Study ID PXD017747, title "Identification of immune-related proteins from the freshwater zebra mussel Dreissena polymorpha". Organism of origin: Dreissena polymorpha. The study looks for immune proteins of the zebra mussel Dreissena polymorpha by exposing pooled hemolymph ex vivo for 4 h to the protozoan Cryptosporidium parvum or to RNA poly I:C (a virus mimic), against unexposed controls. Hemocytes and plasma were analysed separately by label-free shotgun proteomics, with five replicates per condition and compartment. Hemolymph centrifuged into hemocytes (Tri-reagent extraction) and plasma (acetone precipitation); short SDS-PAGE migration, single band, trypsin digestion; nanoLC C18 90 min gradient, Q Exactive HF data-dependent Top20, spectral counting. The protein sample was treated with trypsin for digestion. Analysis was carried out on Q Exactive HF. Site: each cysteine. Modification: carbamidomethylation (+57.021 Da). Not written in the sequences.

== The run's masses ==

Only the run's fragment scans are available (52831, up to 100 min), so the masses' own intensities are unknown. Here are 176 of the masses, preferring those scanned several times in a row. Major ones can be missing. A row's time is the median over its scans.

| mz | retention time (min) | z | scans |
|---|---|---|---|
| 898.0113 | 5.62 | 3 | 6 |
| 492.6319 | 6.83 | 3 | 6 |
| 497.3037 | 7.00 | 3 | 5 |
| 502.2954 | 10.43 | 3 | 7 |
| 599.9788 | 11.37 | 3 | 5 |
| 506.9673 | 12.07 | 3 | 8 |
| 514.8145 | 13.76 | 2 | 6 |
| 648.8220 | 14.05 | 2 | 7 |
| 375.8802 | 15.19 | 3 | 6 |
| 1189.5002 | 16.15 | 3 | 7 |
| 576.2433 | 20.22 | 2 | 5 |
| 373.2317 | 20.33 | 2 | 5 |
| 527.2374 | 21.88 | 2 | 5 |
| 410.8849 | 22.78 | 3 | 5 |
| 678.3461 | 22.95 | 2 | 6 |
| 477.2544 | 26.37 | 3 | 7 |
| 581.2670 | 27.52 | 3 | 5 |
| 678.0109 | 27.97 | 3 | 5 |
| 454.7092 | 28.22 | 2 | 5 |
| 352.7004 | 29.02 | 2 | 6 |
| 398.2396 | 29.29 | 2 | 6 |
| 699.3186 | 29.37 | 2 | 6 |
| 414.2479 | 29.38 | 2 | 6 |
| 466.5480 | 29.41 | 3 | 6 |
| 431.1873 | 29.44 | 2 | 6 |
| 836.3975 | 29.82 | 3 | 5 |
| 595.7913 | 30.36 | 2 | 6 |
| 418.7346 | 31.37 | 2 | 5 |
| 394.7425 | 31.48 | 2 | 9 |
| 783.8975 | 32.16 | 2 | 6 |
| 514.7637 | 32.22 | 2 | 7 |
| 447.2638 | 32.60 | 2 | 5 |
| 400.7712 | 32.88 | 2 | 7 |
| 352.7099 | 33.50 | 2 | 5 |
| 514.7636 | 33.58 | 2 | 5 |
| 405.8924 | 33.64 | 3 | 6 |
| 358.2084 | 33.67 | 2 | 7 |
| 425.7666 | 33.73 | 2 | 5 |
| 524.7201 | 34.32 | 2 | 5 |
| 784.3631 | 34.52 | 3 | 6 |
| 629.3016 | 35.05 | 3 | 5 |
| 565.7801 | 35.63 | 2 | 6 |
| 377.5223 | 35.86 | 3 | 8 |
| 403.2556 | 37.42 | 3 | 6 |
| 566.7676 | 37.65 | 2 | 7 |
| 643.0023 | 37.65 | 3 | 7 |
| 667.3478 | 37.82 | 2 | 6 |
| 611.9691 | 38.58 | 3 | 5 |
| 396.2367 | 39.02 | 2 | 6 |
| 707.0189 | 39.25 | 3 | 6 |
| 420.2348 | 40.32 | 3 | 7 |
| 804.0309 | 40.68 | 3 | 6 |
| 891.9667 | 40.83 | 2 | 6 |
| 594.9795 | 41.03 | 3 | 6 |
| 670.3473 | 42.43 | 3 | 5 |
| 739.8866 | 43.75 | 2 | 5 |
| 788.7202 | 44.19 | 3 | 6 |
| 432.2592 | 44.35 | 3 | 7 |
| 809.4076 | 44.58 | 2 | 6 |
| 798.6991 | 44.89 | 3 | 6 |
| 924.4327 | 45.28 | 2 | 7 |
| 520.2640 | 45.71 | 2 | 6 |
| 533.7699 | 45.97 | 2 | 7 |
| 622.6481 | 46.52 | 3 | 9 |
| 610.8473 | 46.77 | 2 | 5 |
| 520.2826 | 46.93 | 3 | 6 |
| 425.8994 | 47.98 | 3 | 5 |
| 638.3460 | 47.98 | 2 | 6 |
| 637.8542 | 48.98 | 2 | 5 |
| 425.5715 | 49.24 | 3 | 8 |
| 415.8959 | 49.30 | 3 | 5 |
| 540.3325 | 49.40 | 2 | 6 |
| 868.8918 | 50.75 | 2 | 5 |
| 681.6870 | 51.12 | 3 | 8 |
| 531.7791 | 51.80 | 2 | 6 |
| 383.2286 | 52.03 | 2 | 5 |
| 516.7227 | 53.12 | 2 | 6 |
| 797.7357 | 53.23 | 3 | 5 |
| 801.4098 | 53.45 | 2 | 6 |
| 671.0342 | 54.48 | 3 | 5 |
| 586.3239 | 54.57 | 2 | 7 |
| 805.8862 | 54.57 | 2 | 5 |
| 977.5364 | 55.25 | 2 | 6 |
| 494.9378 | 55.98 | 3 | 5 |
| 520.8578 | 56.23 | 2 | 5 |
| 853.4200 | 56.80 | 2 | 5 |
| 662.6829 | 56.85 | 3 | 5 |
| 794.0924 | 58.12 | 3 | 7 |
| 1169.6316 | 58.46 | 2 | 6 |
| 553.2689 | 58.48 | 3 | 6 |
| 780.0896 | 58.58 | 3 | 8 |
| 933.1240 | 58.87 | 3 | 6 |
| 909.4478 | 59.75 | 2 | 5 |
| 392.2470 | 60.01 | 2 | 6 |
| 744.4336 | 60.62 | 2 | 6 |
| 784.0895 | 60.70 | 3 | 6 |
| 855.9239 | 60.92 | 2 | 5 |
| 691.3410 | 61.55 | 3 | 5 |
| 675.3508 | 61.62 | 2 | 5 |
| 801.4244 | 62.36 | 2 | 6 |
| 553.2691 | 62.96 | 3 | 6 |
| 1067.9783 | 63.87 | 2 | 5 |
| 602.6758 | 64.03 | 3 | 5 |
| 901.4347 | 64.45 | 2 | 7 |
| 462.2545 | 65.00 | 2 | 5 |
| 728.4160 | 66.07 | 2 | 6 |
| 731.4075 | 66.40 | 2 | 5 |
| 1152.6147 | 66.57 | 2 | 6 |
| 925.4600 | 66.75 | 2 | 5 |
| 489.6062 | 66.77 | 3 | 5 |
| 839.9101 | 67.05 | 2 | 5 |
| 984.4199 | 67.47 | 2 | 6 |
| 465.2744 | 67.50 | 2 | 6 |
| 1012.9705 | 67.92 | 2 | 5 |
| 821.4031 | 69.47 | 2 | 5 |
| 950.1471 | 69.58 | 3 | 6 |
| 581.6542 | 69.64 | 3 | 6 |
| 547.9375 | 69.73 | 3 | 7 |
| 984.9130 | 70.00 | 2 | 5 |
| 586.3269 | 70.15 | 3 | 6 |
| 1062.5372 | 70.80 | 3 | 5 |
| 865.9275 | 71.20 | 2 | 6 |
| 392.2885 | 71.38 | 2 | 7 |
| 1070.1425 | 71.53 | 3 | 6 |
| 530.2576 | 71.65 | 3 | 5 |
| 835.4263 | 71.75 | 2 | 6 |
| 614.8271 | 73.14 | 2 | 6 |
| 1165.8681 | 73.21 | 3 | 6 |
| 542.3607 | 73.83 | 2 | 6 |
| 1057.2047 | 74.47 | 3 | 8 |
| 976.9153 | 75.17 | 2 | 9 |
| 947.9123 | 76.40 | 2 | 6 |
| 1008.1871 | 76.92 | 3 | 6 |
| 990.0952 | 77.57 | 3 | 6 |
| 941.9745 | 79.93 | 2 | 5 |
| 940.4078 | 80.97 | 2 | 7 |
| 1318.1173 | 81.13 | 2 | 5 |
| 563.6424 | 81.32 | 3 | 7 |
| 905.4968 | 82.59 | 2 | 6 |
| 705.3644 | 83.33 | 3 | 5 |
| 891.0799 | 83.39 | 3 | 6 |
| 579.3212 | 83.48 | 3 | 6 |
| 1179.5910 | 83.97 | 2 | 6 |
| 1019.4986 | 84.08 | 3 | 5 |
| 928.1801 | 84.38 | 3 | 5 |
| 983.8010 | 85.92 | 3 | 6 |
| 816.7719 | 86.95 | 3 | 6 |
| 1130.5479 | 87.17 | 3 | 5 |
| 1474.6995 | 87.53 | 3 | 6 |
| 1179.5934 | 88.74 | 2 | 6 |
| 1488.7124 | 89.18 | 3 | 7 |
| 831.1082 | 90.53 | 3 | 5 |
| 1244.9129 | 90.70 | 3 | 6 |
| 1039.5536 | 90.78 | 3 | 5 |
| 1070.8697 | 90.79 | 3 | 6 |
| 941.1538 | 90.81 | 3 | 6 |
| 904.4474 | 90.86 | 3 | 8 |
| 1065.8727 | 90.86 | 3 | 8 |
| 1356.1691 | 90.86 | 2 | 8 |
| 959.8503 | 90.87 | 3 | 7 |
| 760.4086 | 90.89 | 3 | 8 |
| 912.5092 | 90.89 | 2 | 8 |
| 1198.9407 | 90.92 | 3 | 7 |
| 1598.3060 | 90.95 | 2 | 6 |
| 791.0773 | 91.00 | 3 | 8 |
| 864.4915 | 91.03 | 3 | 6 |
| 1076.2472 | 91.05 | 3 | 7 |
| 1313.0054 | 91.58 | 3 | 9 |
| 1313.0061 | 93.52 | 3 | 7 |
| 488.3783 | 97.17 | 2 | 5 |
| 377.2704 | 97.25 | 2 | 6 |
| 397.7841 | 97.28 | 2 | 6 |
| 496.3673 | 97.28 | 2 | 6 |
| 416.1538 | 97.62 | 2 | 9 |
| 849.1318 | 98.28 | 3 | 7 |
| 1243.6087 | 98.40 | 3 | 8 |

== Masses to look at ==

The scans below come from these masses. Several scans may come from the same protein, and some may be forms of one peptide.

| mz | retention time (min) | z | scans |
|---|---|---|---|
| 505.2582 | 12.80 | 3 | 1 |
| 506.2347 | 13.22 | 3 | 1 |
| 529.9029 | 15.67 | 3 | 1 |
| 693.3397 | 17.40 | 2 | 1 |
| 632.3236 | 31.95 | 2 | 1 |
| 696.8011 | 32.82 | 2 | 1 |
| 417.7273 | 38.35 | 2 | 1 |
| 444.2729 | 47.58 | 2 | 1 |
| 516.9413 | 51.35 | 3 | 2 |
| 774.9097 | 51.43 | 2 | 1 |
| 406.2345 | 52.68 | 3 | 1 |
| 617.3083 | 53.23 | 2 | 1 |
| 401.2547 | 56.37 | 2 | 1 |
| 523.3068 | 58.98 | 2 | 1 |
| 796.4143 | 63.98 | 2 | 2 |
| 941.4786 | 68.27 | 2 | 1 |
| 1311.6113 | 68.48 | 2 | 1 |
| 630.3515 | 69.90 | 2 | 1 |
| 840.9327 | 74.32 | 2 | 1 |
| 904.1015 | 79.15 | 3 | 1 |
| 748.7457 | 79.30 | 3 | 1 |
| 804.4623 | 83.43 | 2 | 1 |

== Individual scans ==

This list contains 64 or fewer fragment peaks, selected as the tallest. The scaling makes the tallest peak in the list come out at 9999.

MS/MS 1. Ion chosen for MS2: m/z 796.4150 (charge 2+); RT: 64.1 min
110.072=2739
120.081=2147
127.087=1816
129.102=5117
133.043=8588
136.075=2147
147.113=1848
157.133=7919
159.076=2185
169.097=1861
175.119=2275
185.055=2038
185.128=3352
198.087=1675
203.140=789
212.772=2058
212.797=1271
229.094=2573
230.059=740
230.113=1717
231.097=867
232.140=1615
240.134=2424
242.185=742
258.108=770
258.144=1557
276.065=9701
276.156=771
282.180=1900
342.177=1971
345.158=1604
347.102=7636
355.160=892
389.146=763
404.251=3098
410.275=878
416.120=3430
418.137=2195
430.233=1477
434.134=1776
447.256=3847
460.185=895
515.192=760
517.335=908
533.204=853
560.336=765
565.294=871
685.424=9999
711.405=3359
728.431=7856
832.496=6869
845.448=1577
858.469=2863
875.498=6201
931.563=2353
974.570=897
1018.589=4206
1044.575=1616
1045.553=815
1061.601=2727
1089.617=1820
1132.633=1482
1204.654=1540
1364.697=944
What each peak is: 147.113 = y1, 276.156 = y2, 447.256 = y3, 560.336 = y4, 728.431 = y6, 875.498 = y7, 974.570 = y8, 1061.601 = y9, 1132.633 = y10, 185.128 = b2, 345.158 = b3, 460.185 = b4, 129.102 = y1-H2O, 258.144 = y2-H2O, 430.233 = y3-NH3, 711.405 = y6-NH3, 858.469 = y7-NH3, 1044.575 = y9-NH3, 157.133 = a2, 282.180 = int(PAI), 347.102 = int(CDA), 389.146 = int(ICD), 434.134 = int(CDAS), 120.081 = F immonium, 133.043 = C(cam) immonium
Interpretation: AICDASVFPAIK[Carbamyl]EK, probability 90%

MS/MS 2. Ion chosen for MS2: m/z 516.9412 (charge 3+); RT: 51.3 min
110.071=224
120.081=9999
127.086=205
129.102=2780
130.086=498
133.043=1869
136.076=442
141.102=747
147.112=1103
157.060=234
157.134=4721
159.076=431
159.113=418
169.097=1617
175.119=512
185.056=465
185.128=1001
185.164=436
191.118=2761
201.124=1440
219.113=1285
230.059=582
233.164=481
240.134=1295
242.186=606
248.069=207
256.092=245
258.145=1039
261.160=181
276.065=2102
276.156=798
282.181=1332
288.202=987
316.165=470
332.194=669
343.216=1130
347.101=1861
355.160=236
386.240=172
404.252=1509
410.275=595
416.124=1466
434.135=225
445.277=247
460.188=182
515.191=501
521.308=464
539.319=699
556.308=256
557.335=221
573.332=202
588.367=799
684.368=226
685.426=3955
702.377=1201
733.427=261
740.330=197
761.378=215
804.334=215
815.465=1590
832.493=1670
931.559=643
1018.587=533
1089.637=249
Relative to scan 1, this peptide measures about 43.01 Da lighter. The peaks in common include that scan's b2, b4, y1 and y2. Moved by the same mass: scan 1's y3 to 404.252, y6 to 685.426, y7 to 832.493, y8 to 931.559, y9 to 1018.587.
What each peak is: 147.112 = y1, 276.156 = y2, 404.252 = y3, 588.367 = y5, 685.426 = y6, 343.216 = y6²⁺, 832.493 = y7, 931.559 = y8, 1018.587 = y9, 1089.637 = y10, 185.128 = b2, 460.188 = b4, 129.102 = y1-H2O, 130.086 = y1-NH3, 258.145 = y2-H2O, 386.240 = y3-H2O, 815.465 = y7-NH3, 157.134 = a2, 141.102 = int(PA-CO), 159.076 = int(AS), 169.097 = int(PA), 242.186 = int(IK), 248.069 = int(CD-CO), 276.065 = int(CD), 282.181 = int(PAI), 316.165 = int(FPA), 347.101 = int(CDA), 410.275 = int(PAIK), 434.135 = int(CDAS), 539.319 = int(PAIKE), 120.081 = F immonium, 133.043 = C(cam) immonium
Interpretation: AICDASVFPAIKEK, probability 99%
Likely also present: AFLEQLGQK (2+, m/z 517.29): 219.113 = b2, 332.194 = b3, 445.277 = y4, 573.332 = y5, 702.377 = b6

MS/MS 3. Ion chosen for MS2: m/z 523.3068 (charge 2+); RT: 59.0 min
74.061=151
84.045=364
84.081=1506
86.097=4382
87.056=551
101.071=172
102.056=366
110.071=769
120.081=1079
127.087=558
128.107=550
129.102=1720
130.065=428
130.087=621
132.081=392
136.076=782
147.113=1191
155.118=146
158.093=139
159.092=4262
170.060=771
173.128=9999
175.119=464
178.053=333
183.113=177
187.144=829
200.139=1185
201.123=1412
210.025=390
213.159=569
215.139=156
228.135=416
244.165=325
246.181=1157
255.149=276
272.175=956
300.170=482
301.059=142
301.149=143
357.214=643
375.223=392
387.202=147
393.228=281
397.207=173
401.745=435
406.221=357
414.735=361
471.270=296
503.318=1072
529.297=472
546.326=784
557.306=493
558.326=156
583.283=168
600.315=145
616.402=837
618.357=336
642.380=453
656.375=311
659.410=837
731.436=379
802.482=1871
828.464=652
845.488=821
What each peak is: none made
Interpretation: not identified

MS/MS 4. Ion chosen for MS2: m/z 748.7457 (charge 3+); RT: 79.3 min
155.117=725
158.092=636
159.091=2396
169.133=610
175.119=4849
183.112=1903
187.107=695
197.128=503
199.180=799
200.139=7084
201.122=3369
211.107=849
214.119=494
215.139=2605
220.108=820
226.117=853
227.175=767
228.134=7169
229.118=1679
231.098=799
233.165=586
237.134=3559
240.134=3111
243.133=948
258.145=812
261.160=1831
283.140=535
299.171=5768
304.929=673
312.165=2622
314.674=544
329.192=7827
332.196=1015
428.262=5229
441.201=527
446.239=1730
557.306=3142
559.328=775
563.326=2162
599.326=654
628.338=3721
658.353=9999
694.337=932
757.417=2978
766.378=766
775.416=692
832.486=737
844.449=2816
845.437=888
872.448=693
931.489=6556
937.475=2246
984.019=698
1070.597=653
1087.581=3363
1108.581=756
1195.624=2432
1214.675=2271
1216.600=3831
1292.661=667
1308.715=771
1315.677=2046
What each peak is: 175.119 = y1, 329.192 = y3, 428.262 = y4, 557.306 = y5, 658.353 = y6, 757.417 = y7, 844.449 = y8, 931.489 = y9, 1087.581 = y11, 1216.600 = y12, 1315.677 = y13, 228.134 = b2, 299.171 = b3, 446.239 = b4, 559.328 = b5, 1214.675 = b11, 158.092 = y1-NH3, 312.165 = y3-NH3, 211.107 = b2-NH3, 599.326 = b11-NH3²⁺, 200.139 = a2, 169.133 = int(VP-CO), 183.112 = int(VT-H2O), 187.107 = int(VS), 197.128 = int(VP), 199.180 = int(LL-CO), 201.122 = int(VT), 215.139 = int(LE-CO), 227.175 = int(LL), 229.118 = int(VE), 231.098 = int(TE), 233.165 = int(FL-CO), 240.134 = int(EK-H2O), 243.133 = int(LE), 258.145 = int(EK), 261.160 = int(FL), 332.196 = int(LAF)
Interpretation: NLAFLLEKVEGVSSVTEVPGR, probability 99%

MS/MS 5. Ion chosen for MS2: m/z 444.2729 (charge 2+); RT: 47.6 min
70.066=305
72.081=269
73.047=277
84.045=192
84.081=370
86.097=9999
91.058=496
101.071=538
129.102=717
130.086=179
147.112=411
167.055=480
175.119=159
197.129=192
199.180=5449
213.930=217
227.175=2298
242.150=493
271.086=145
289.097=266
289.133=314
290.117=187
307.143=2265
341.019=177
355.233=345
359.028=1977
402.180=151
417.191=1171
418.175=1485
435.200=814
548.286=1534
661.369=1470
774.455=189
What each peak is: 147.112 = y1, 307.143 = y2, 435.200 = y3, 548.286 = y4, 661.369 = y5, 774.455 = y6, 227.175 = b2, 129.102 = y1-H2O, 130.086 = y1-NH3, 289.133 = y2-H2O, 290.117 = y2-NH3, 417.191 = y3-H2O, 418.175 = y3-NH3, 199.180 = a2, 242.150 = int(IQ), 289.097 = int(QC), 355.233 = int(IIQ), 402.180 = int(IQC), 84.045 = Q-NH3 immonium, 84.081 = K-NH3 immonium, 86.097 = L/I immonium, 101.071 = Q immonium
Interpretation: LLIIQCK, probability 98%

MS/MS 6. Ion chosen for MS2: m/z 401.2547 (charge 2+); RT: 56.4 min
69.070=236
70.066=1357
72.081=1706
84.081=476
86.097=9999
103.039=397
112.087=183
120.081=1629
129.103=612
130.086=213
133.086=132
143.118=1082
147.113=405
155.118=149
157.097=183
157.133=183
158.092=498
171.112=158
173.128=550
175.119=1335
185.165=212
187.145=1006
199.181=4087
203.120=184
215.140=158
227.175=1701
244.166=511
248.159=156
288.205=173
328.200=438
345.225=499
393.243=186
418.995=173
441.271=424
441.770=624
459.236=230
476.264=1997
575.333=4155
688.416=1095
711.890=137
What each peak is: 175.119 = y1, 288.205 = y2, 345.225 = y3, 476.264 = y4, 575.333 = y5, 688.416 = y6, 227.175 = b2, 158.092 = y1-NH3, 328.200 = y3-NH3, 459.236 = y4-NH3, 199.181 = a2, 143.118 = int(GL-CO), 171.112 = int(GL), 72.081 = V immonium, 86.097 = L/I immonium, 112.087 = R-NH3 immonium
Interpretation: ILVMGLR, probability 99%

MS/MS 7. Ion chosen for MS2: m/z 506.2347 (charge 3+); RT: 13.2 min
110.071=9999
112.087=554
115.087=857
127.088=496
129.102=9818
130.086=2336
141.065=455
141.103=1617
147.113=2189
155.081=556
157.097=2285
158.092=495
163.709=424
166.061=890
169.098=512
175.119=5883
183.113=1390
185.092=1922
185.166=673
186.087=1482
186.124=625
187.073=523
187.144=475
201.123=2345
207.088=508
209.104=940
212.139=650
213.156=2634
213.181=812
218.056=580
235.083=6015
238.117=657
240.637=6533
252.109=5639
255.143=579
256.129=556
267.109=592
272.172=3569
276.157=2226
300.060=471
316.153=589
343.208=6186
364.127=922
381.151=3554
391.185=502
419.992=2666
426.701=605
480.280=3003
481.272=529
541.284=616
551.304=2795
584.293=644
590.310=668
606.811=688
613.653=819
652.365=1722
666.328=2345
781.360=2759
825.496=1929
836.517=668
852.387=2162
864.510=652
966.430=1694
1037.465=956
What each peak is: 175.119 = y1, 272.172 = y2, 343.208 = y3, 240.637 = y4²⁺, 551.304 = y5, 276.157 = y5²⁺, 666.328 = y6, 781.360 = y7, 391.185 = y7²⁺, 852.387 = y8, 426.701 = y8²⁺, 966.430 = y9, 1037.465 = y10, 252.109 = b2, 381.151 = b3, 158.092 = y1-NH3, 255.143 = y2-NH3, 235.083 = b2-NH3, 364.127 = b3-NH3, 141.103 = int(AP-CO), 169.098 = int(AP), 186.087 = int(AN), 187.073 = int(AD), 209.104 = int(AH), 267.109 = int(HE), 110.071 = H immonium, 112.087 = R-NH3 immonium
Interpretation: NHEVANADDAHAPR, probability 99%

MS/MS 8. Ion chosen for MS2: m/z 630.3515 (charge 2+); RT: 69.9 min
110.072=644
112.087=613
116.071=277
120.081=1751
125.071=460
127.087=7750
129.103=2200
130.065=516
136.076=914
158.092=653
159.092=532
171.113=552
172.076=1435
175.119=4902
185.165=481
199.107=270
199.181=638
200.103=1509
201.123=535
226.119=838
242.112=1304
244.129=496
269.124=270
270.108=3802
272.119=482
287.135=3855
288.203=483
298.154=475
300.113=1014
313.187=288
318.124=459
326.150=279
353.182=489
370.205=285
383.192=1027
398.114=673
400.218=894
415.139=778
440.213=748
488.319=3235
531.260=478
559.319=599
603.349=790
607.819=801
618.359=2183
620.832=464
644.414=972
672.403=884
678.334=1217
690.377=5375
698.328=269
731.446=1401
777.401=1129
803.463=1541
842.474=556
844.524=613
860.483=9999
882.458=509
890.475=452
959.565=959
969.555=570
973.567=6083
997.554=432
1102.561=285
What each peak is: 175.119 = y1, 288.203 = y2, 488.319 = y4, 603.349 = y5, 690.377 = y6, 803.463 = y7, 860.483 = y8, 973.567 = y9, 287.135 = b2, 400.218 = b3, 158.092 = y1-NH3, 842.474 = y8-H2O, 269.124 = b2-H2O, 270.108 = b2-NH3, 383.192 = b3-NH3, 440.213 = b4-NH3, 171.113 = int(LG), 201.123 = int(IS), 112.087 = R-NH3 immonium
Interpretation: DK[Carbamyl]LGISDSLIR, probability 75% / [Carbamyl]-DKLGISDSLIR, probability 10%
Localization is not certain.

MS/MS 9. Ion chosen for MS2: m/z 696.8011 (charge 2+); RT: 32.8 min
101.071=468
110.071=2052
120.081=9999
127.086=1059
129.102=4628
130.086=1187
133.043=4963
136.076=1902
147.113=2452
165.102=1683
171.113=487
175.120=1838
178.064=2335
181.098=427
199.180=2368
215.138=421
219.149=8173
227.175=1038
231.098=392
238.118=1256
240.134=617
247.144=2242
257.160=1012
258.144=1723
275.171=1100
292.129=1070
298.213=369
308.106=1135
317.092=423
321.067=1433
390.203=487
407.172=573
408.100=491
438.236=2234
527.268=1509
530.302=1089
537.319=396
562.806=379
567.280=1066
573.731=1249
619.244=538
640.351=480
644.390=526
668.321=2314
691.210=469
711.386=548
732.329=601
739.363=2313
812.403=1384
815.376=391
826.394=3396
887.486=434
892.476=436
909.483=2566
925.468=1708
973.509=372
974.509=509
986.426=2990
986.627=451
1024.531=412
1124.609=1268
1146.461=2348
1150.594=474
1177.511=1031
What each peak is: 147.113 = y1, 275.171 = y2, 438.236 = y3, 567.280 = y4, 668.321 = y5, 739.363 = y6, 826.394 = y7, 986.426 = y8, 1146.461 = y9, 573.731 = y9²⁺, 247.144 = b2, 407.172 = b3, 129.102 = y1-H2O, 130.086 = y1-NH3, 257.160 = y2-H2O, 258.144 = y2-NH3, 219.149 = a2, 231.098 = int(TE), 292.129 = int(YQ), 308.106 = int(FC), 321.067 = int(CC), 408.100 = int(CCS), 101.071 = Q immonium, 120.081 = F immonium, 133.043 = C(cam) immonium, 136.076 = Y immonium
Interpretation: VFCCSATEYQK, probability 99%

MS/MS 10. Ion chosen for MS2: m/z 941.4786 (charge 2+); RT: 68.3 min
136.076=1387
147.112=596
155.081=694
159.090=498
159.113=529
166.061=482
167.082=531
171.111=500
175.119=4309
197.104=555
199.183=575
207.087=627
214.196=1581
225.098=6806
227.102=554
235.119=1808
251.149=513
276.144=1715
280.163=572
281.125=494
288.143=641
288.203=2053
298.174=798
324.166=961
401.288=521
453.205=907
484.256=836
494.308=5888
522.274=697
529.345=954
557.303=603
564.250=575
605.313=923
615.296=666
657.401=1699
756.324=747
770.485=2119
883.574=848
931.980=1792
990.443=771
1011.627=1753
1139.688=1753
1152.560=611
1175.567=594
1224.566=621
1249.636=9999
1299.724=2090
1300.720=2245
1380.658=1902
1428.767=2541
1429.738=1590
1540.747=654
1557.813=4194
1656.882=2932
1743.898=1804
What each peak is: 175.119 = y1, 288.203 = y2, 401.288 = y3, 529.345 = y4, 657.401 = y5, 770.485 = y6, 883.574 = y7, 1011.627 = y8, 1139.688 = y9, 1299.724 = y10, 1428.767 = y11, 1557.813 = y12, 1656.882 = y13, 1743.898 = y14, 225.098 = b2, 324.166 = b3, 453.205 = b4, 1224.566 = b10, 207.087 = b2-H2O, 564.250 = b5-H2O, 197.104 = a2, 931.980 = precursor-H2O²⁺, 1300.720 = y10 M+1
Interpretation: HSVEECQQLLQQLIR via the M+1 peak, probability 90%

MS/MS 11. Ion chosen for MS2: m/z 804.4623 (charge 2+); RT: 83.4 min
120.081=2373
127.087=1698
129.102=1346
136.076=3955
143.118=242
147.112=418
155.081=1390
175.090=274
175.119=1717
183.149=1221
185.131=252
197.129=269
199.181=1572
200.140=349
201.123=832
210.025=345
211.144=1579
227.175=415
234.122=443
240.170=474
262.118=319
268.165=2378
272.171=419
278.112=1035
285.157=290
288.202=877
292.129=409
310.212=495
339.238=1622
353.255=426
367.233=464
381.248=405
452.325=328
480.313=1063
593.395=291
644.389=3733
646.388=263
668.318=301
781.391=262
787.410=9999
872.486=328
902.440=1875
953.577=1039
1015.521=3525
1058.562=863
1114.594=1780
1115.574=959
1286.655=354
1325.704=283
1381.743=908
What each peak is: 175.119 = y1, 288.202 = y2, 787.410 = y6, 902.440 = y7, 1015.521 = y8, 1114.594 = y9, 1381.743 = y12, 227.175 = b2, 381.248 = b4, 593.395 = b6, 199.181 = a2, 353.255 = a4, 268.165 = int(LGP), 310.212 = int(PLV), 367.233 = int(GPLV)
Interpretation: ILGPLVLDPSWEIR, probability 99%

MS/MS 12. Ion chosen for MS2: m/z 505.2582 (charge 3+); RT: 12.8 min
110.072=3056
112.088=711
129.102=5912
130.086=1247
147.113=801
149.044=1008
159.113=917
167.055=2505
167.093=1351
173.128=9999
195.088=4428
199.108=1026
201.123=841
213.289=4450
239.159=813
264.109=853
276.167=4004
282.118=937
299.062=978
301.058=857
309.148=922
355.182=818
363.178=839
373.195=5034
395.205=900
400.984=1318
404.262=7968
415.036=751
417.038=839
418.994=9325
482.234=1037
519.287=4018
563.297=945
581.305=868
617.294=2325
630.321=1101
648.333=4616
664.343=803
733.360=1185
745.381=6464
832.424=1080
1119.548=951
What each peak is: 147.113 = y1, 404.262 = y3, 519.287 = y4, 648.333 = y5, 745.381 = y6, 373.195 = y6²⁺, 832.424 = y7, 1119.548 = y10, 201.123 = b2, 395.205 = b4, 482.234 = b5, 581.305 = b6, 129.102 = y1-H2O, 130.086 = y1-NH3, 630.321 = y5-H2O, 563.297 = b6-H2O, 664.343 = b7-H2O, 173.128 = a2, 167.093 = int(GH-CO), 195.088 = int(GH), 264.109 = int(GHS-H2O), 282.118 = int(GHS), 110.072 = H immonium, 112.088 = R-NH3 immonium
Interpretation: TVGHSVTSPEDTRK, probability 99%

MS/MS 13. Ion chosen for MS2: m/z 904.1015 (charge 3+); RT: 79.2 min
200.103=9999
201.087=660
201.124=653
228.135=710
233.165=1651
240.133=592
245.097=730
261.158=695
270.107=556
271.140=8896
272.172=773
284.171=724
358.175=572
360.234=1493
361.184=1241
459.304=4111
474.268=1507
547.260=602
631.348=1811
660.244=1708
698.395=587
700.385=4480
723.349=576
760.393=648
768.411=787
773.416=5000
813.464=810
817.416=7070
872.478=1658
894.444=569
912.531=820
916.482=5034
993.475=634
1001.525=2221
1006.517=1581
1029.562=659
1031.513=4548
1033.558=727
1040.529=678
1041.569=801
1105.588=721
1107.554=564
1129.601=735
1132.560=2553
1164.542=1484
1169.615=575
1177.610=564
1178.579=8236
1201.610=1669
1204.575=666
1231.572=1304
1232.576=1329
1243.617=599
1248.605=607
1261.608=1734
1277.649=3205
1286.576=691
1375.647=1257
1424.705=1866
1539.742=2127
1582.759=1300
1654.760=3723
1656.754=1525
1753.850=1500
What each peak is: 360.234 = y3, 459.304 = y4, 631.348 = y6, 760.393 = y7, 817.416 = y8, 916.482 = y9, 1031.513 = y10, 1178.579 = y11, 1277.649 = y12, 1424.705 = y13, 1539.742 = y14, 1654.760 = y15, 1753.850 = y16, 200.103 = b2, 271.140 = b3, 1286.576 = b13, 201.124 = int(LS)
Interpretation: AQALSNDGSLVDDFVFDVGEGDVGKR, probability 99%

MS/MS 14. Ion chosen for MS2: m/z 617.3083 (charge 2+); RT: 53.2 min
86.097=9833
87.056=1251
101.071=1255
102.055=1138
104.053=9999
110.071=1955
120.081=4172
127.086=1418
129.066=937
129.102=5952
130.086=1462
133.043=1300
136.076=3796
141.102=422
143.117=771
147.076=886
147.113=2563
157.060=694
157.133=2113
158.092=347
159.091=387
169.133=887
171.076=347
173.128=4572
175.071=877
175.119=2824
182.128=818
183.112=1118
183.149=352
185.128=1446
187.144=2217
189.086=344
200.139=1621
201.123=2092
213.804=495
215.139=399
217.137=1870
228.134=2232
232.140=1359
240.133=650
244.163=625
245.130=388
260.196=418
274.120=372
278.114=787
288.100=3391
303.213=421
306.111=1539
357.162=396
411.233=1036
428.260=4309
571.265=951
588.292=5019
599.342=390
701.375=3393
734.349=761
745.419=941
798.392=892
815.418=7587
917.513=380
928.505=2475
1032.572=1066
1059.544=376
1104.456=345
What each peak is: 175.119 = y1, 232.140 = y2, 428.260 = y4, 588.292 = y5, 701.375 = y6, 815.418 = y7, 928.505 = y8, 1059.544 = y9, 175.071 = b2, 306.111 = b3, 158.092 = y1-NH3, 411.233 = y4-NH3, 571.265 = y5-NH3, 798.392 = y7-NH3, 157.060 = b2-H2O, 288.100 = b3-H2O, 147.076 = a2, 278.114 = a3, 200.139 = int(IN-CO), 217.137 = int(MI-CO), 228.134 = int(IN), 245.130 = int(MI), 274.120 = int(IC), 86.097 = L/I immonium, 87.056 = N immonium, 104.053 = M immonium, 133.043 = C(cam) immonium
Interpretation: SSMINICPVGR, probability 99%

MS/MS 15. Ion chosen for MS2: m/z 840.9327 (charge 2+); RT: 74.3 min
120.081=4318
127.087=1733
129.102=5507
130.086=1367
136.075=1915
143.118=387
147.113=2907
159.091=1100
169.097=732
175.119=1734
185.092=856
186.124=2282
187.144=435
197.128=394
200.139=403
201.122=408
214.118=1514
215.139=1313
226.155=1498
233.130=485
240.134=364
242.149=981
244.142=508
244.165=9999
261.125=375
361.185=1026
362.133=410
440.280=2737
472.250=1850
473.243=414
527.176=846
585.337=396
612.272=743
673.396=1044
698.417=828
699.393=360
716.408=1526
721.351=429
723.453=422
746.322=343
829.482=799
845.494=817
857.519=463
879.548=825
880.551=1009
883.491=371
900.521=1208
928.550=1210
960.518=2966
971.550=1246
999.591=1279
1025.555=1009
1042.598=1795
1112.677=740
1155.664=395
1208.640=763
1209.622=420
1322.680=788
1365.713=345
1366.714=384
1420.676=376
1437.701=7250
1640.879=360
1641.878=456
What each peak is: 147.113 = y1, 244.165 = y2, 473.243 = y4, 721.351 = y6, 1209.622 = y10, 244.142 = b2, 472.250 = b4, 585.337 = b5, 698.417 = b6, 845.494 = b7, 960.518 = b8, 1208.640 = b10, 1322.680 = b11, 1437.701 = b12, 129.102 = y1-H2O, 130.086 = y1-NH3, 226.155 = y2-H2O, 1420.676 = b12-NH3, 120.081 = F immonium
Interpretation: SRLDIIFDTFNDPK, probability 99%

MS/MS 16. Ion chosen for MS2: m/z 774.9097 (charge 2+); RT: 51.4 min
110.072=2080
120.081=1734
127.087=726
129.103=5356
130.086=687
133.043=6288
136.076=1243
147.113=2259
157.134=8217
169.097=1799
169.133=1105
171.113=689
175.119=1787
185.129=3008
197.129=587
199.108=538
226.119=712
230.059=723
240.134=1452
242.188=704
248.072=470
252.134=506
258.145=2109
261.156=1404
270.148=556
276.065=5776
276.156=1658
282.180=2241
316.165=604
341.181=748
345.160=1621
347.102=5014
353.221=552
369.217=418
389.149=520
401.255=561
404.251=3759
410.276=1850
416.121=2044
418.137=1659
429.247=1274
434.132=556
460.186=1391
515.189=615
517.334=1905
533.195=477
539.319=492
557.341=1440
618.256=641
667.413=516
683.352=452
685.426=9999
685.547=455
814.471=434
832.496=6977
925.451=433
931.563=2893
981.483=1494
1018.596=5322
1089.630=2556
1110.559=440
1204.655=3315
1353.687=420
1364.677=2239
Same neutral mass as scan 2, in a different charge state and at about the same time. The peaks in common include that scan's y1, y2, y3, y6, y7, y8, y9 and y10.
What each peak is: 147.113 = y1, 276.156 = y2, 404.251 = y3, 517.334 = y4, 685.426 = y6, 832.496 = y7, 931.563 = y8, 1018.596 = y9, 1089.630 = y10, 1204.655 = y11, 185.129 = b2, 345.160 = b3, 460.186 = b4, 618.256 = b6, 129.103 = y1-H2O, 130.086 = y1-NH3, 258.145 = y2-H2O, 667.413 = y6-H2O, 157.134 = a2, 169.097 = int(PA), 242.188 = int(IK), 248.072 = int(CD-CO), 276.065 = int(CD), 282.180 = int(PAI), 316.165 = int(FPA), 347.102 = int(CDA), 389.149 = int(ICD), 410.276 = int(PAIK), 429.247 = int(FPAI), 434.132 = int(CDAS), 539.319 = int(PAIKE), 120.081 = F immonium, 133.043 = C(cam) immonium
Interpretation: AICDASVFPAIKEK, probability 99%

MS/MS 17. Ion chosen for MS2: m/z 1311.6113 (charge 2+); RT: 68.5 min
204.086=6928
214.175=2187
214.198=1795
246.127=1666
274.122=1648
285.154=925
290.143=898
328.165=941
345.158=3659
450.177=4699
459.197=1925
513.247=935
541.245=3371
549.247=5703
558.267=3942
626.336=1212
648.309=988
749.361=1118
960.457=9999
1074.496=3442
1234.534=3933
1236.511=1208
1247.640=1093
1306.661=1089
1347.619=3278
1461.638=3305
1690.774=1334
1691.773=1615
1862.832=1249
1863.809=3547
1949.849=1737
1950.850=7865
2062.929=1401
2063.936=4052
What each peak is: 290.143 = y2, 450.177 = y3, 549.247 = y4, 648.309 = y5, 749.361 = y6, 960.457 = y8, 1074.496 = y9, 1234.534 = y10, 1347.619 = y11, 1461.638 = y12, 1690.774 = y14, 1862.832 = y16, 1949.849 = y17, 2062.929 = y18, 274.122 = b2, 345.158 = b3, 459.197 = b4, 558.267 = b5, 541.245 = b5-NH3, 246.127 = a2, 285.154 = int(ANV), 1691.773 = y14 M+1, 1950.850 = y17 M+1, 2063.936 = y18 M+1
Interpretation: CLANVLSGDTQNLCNPNTVVCDR via the M+2 peak, probability 98%

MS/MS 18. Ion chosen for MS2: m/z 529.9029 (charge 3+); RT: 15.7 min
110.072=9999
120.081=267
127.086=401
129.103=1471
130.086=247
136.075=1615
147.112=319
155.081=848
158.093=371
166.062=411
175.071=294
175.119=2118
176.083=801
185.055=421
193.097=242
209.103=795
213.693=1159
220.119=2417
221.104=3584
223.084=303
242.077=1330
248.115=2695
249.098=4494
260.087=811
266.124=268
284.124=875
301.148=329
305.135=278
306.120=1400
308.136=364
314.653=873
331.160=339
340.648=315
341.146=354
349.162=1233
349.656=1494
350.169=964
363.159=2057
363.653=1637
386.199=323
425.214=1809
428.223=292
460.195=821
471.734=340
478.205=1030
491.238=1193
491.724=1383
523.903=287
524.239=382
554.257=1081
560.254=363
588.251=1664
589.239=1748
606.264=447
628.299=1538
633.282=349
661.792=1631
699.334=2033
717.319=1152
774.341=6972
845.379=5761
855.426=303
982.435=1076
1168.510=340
What each peak is: 175.119 = y1, 425.214 = y3, 554.257 = y4, 717.319 = y5, 774.341 = y6, 845.379 = y7, 982.435 = y8, 491.724 = y8²⁺, 1168.510 = y10, 633.282 = y11²⁺, 661.792 = y12²⁺, 266.124 = b2, 606.264 = b6, 158.093 = y1-NH3, 248.115 = b2-H2O, 249.098 = b2-NH3, 305.135 = b3-H2O, 306.120 = b3-NH3, 460.195 = b5-NH3, 588.251 = b6-H2O, 589.239 = b6-NH3, 363.159 = b7-H2O²⁺, 363.653 = b7-NH3²⁺, 523.903 = precursor-H2O³⁺, 127.086 = int(GP-CO), 155.081 = int(GP), 209.103 = int(HA), 284.124 = int(PGE), 341.146 = int(GPGE), 349.162 = int(HGPG), 110.072 = H immonium, 136.075 = Y immonium, 524.239 = precursor-H2O³⁺ M+1
Interpretation: QHGPGEHAGYEYSR, probability 99%

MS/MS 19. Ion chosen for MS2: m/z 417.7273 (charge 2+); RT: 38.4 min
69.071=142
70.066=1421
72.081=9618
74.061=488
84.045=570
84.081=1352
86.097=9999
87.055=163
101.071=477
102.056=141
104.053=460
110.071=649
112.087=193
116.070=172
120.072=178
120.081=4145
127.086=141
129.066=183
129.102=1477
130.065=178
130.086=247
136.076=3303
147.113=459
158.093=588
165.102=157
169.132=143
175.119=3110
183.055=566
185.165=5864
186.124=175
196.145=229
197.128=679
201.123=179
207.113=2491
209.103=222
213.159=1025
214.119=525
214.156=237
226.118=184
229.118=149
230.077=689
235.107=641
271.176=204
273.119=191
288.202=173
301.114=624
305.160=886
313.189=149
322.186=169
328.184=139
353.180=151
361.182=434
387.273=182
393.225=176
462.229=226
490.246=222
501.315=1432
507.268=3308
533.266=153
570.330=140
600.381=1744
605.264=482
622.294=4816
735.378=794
What each peak is: 175.119 = y1, 322.186 = y2, 393.225 = y3, 507.268 = y4, 622.294 = y5, 735.378 = y6, 213.159 = b2, 328.184 = b3, 158.093 = y1-NH3, 305.160 = y2-NH3, 490.246 = y4-NH3, 605.264 = y5-NH3, 185.165 = a2, 201.123 = int(LD-CO), 229.118 = int(LD), 230.077 = int(DN), 301.114 = int(DNA), 72.081 = V immonium, 86.097 = L/I immonium, 87.055 = N immonium, 112.087 = R-NH3 immonium, 120.081 = F immonium
Interpretation: VLDNAFR, probability 99%

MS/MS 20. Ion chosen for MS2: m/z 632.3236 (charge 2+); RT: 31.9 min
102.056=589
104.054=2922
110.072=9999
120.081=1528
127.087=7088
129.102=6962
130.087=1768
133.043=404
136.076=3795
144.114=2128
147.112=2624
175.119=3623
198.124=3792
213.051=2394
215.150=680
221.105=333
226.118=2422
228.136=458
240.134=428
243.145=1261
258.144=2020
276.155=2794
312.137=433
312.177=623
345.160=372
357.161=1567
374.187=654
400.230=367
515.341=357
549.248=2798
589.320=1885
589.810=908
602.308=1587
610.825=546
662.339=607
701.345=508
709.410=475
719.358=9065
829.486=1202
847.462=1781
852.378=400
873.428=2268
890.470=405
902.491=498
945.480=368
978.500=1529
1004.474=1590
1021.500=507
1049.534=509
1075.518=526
What each peak is: none made
Interpretation: unknown

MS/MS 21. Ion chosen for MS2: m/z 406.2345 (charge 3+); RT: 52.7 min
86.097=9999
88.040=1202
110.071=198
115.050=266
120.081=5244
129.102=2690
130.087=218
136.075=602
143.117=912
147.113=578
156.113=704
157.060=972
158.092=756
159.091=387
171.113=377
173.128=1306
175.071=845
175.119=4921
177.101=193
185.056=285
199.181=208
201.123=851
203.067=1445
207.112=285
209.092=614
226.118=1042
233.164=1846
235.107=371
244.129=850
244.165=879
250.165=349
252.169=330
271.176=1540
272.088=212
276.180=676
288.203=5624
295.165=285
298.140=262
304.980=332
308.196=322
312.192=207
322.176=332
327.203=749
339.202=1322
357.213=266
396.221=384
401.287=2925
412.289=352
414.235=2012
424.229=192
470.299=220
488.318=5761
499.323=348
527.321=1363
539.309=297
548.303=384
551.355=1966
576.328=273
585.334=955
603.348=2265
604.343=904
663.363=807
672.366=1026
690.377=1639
What each peak is: 175.119 = y1, 288.203 = y2, 401.287 = y3, 488.318 = y4, 603.348 = y5, 690.377 = y6, 244.129 = b2, 357.213 = b3, 414.235 = b4, 527.321 = b5, 158.092 = y1-NH3, 271.176 = y2-NH3, 585.334 = y5-H2O, 672.366 = y6-H2O, 226.118 = b2-H2O, 339.202 = b3-H2O, 396.221 = b4-H2O, 88.040 = a1, 499.323 = a5, 143.117 = int(LG-CO), 171.113 = int(LG), 173.128 = int(IS-CO), 175.071 = int(SD-CO), 185.056 = int(SD-H2O), 201.123 = int(IS), 203.067 = int(SD), 412.289 = int(KLGI), 86.097 = L/I immonium
Interpretation: DKLGISDSLIR, probability 99%

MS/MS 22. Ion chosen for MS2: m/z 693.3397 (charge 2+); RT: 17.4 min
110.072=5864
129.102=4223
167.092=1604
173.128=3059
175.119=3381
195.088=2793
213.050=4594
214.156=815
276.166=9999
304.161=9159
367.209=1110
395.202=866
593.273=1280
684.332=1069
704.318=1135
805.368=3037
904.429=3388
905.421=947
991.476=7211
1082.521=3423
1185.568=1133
Compared with scan 12, the neutral mass is about 128.09 Da lighter. The peaks in common include that scan's b4. Moved by the same mass: scan 12's y3 to 276.166 (y2 here), y10 to 991.476 (y9 here).
What each peak is: 175.119 = y1, 276.166 = y2, 704.318 = y6, 805.368 = y7, 904.429 = y8, 991.476 = y9, 593.273 = y11²⁺, 395.202 = b4, 173.128 = a2, 367.209 = a4, 684.332 = precursor-H2O²⁺, 167.092 = int(GH-CO), 195.088 = int(GH), 110.072 = H immonium
Interpretation: TVGHSVTSPEDTR, probability 99%

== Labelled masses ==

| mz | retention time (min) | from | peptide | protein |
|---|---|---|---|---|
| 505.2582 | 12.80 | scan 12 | TVGHSVTSPEDTRK | Phosphomannomutase (A0A9D4I3B1) |
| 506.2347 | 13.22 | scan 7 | NHEVANADDAHAPR | EamA domain-containing protein (A0A9D4JWA4) |
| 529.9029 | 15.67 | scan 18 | QHGPGEHAGYEYSR | cystathionine gamma-lyase (A0A9D4E7T7) |
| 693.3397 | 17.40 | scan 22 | TVGHSVTSPEDTR | Phosphomannomutase (A0A9D4I3B1) |
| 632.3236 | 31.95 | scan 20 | unknown | - |
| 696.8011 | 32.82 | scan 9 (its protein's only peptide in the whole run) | VFCCSATEYQK | FHA domain-containing protein (A0A9D4IE23) (rests on one peptide) |
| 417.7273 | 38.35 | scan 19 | VLDNAFR | Tumor necrosis factor alpha-induced protein 8-like protein (A0A9D4QMV9) |
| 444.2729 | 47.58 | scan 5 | LLIIQCK | Uncharacterized protein (A0A9D4F8B1) |
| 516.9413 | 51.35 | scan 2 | AICDASVFPAIKEK | Tubulin polymerization-promoting protein family member 3 (A0A9D4MAK8) |
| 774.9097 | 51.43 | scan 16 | AICDASVFPAIKEK | Tubulin polymerization-promoting protein family member 3 (A0A9D4MAK8) |
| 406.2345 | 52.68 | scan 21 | DKLGISDSLIR | cystathionine gamma-lyase (A0A9D4E7T7) |
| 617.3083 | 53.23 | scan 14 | SSMINICPVGR | Phosphomannomutase (A0A9D4I3B1) |
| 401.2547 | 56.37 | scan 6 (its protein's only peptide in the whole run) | ILVMGLR | Ras-related GTP-binding protein C (A0A9D4K9J7) (rests on one peptide) |
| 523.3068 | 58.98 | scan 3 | unknown | - |
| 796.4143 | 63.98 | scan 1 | AICDASVFPAIK[Carbamyl]EK | Tubulin polymerization-promoting protein family member 3 (A0A9D4MAK8) |
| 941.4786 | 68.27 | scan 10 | HSVEECQQLLQQLIR via the M+1 peak | Tumor necrosis factor alpha-induced protein 8-like protein (A0A9D4QMV9) |
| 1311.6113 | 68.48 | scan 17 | CLANVLSGDTQNLCNPNTVVCDR via the M+2 peak | Uncharacterized protein (A0A9D4F8B1) |
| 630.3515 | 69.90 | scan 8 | DK[Carbamyl]LGISDSLIR (site uncertain) | cystathionine gamma-lyase (A0A9D4E7T7) |
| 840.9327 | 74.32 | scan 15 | SRLDIIFDTFNDPK | Tumor necrosis factor alpha-induced protein 8-like protein (A0A9D4QMV9) |
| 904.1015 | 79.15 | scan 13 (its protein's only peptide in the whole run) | AQALSNDGSLVDDFVFDVGEGDVGKR | L-2-hydroxyglutarate dehydrogenase, mitochondrial (A0A9D4KSA3) (rests on one peptide) |
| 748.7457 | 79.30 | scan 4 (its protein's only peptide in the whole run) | NLAFLLEKVEGVSSVTEVPGR | Exocyst complex component 8 (A0A9D4GQI3) (rests on one peptide) |
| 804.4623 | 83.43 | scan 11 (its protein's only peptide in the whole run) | ILGPLVLDPSWEIR | SYO1-like TPR repeats domain-containing protein (A0A9D4IKE0) (rests on one peptide) |

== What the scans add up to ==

- Scans 5 and 17: 2 peptides of Uncharacterized protein (DPMN_145280, A0A9D4F8B1). These scans cover residues 67-73 and 106-128 of its 137 residues.
- Scans 8, 18 and 21: 2 peptides of cystathionine gamma-lyase (DPMN_174791, A0A9D4E7T7). These scans cover residues 41-54 and 359-369 of its 395 residues.
- Scans 10, 15 and 19: 3 peptides of Tumor necrosis factor alpha-induced protein 8-like protein (DPMN_110394, A0A9D4QMV9). These scans cover residues 98-104, 178-192 and 201-214 of its 246 residues.
- Scans 12, 14 and 22: 3 peptides of Phosphomannomutase (DPMN_181014, A0A9D4I3B1). These scans cover residues 125-135 and 226-239 of its 250 residues.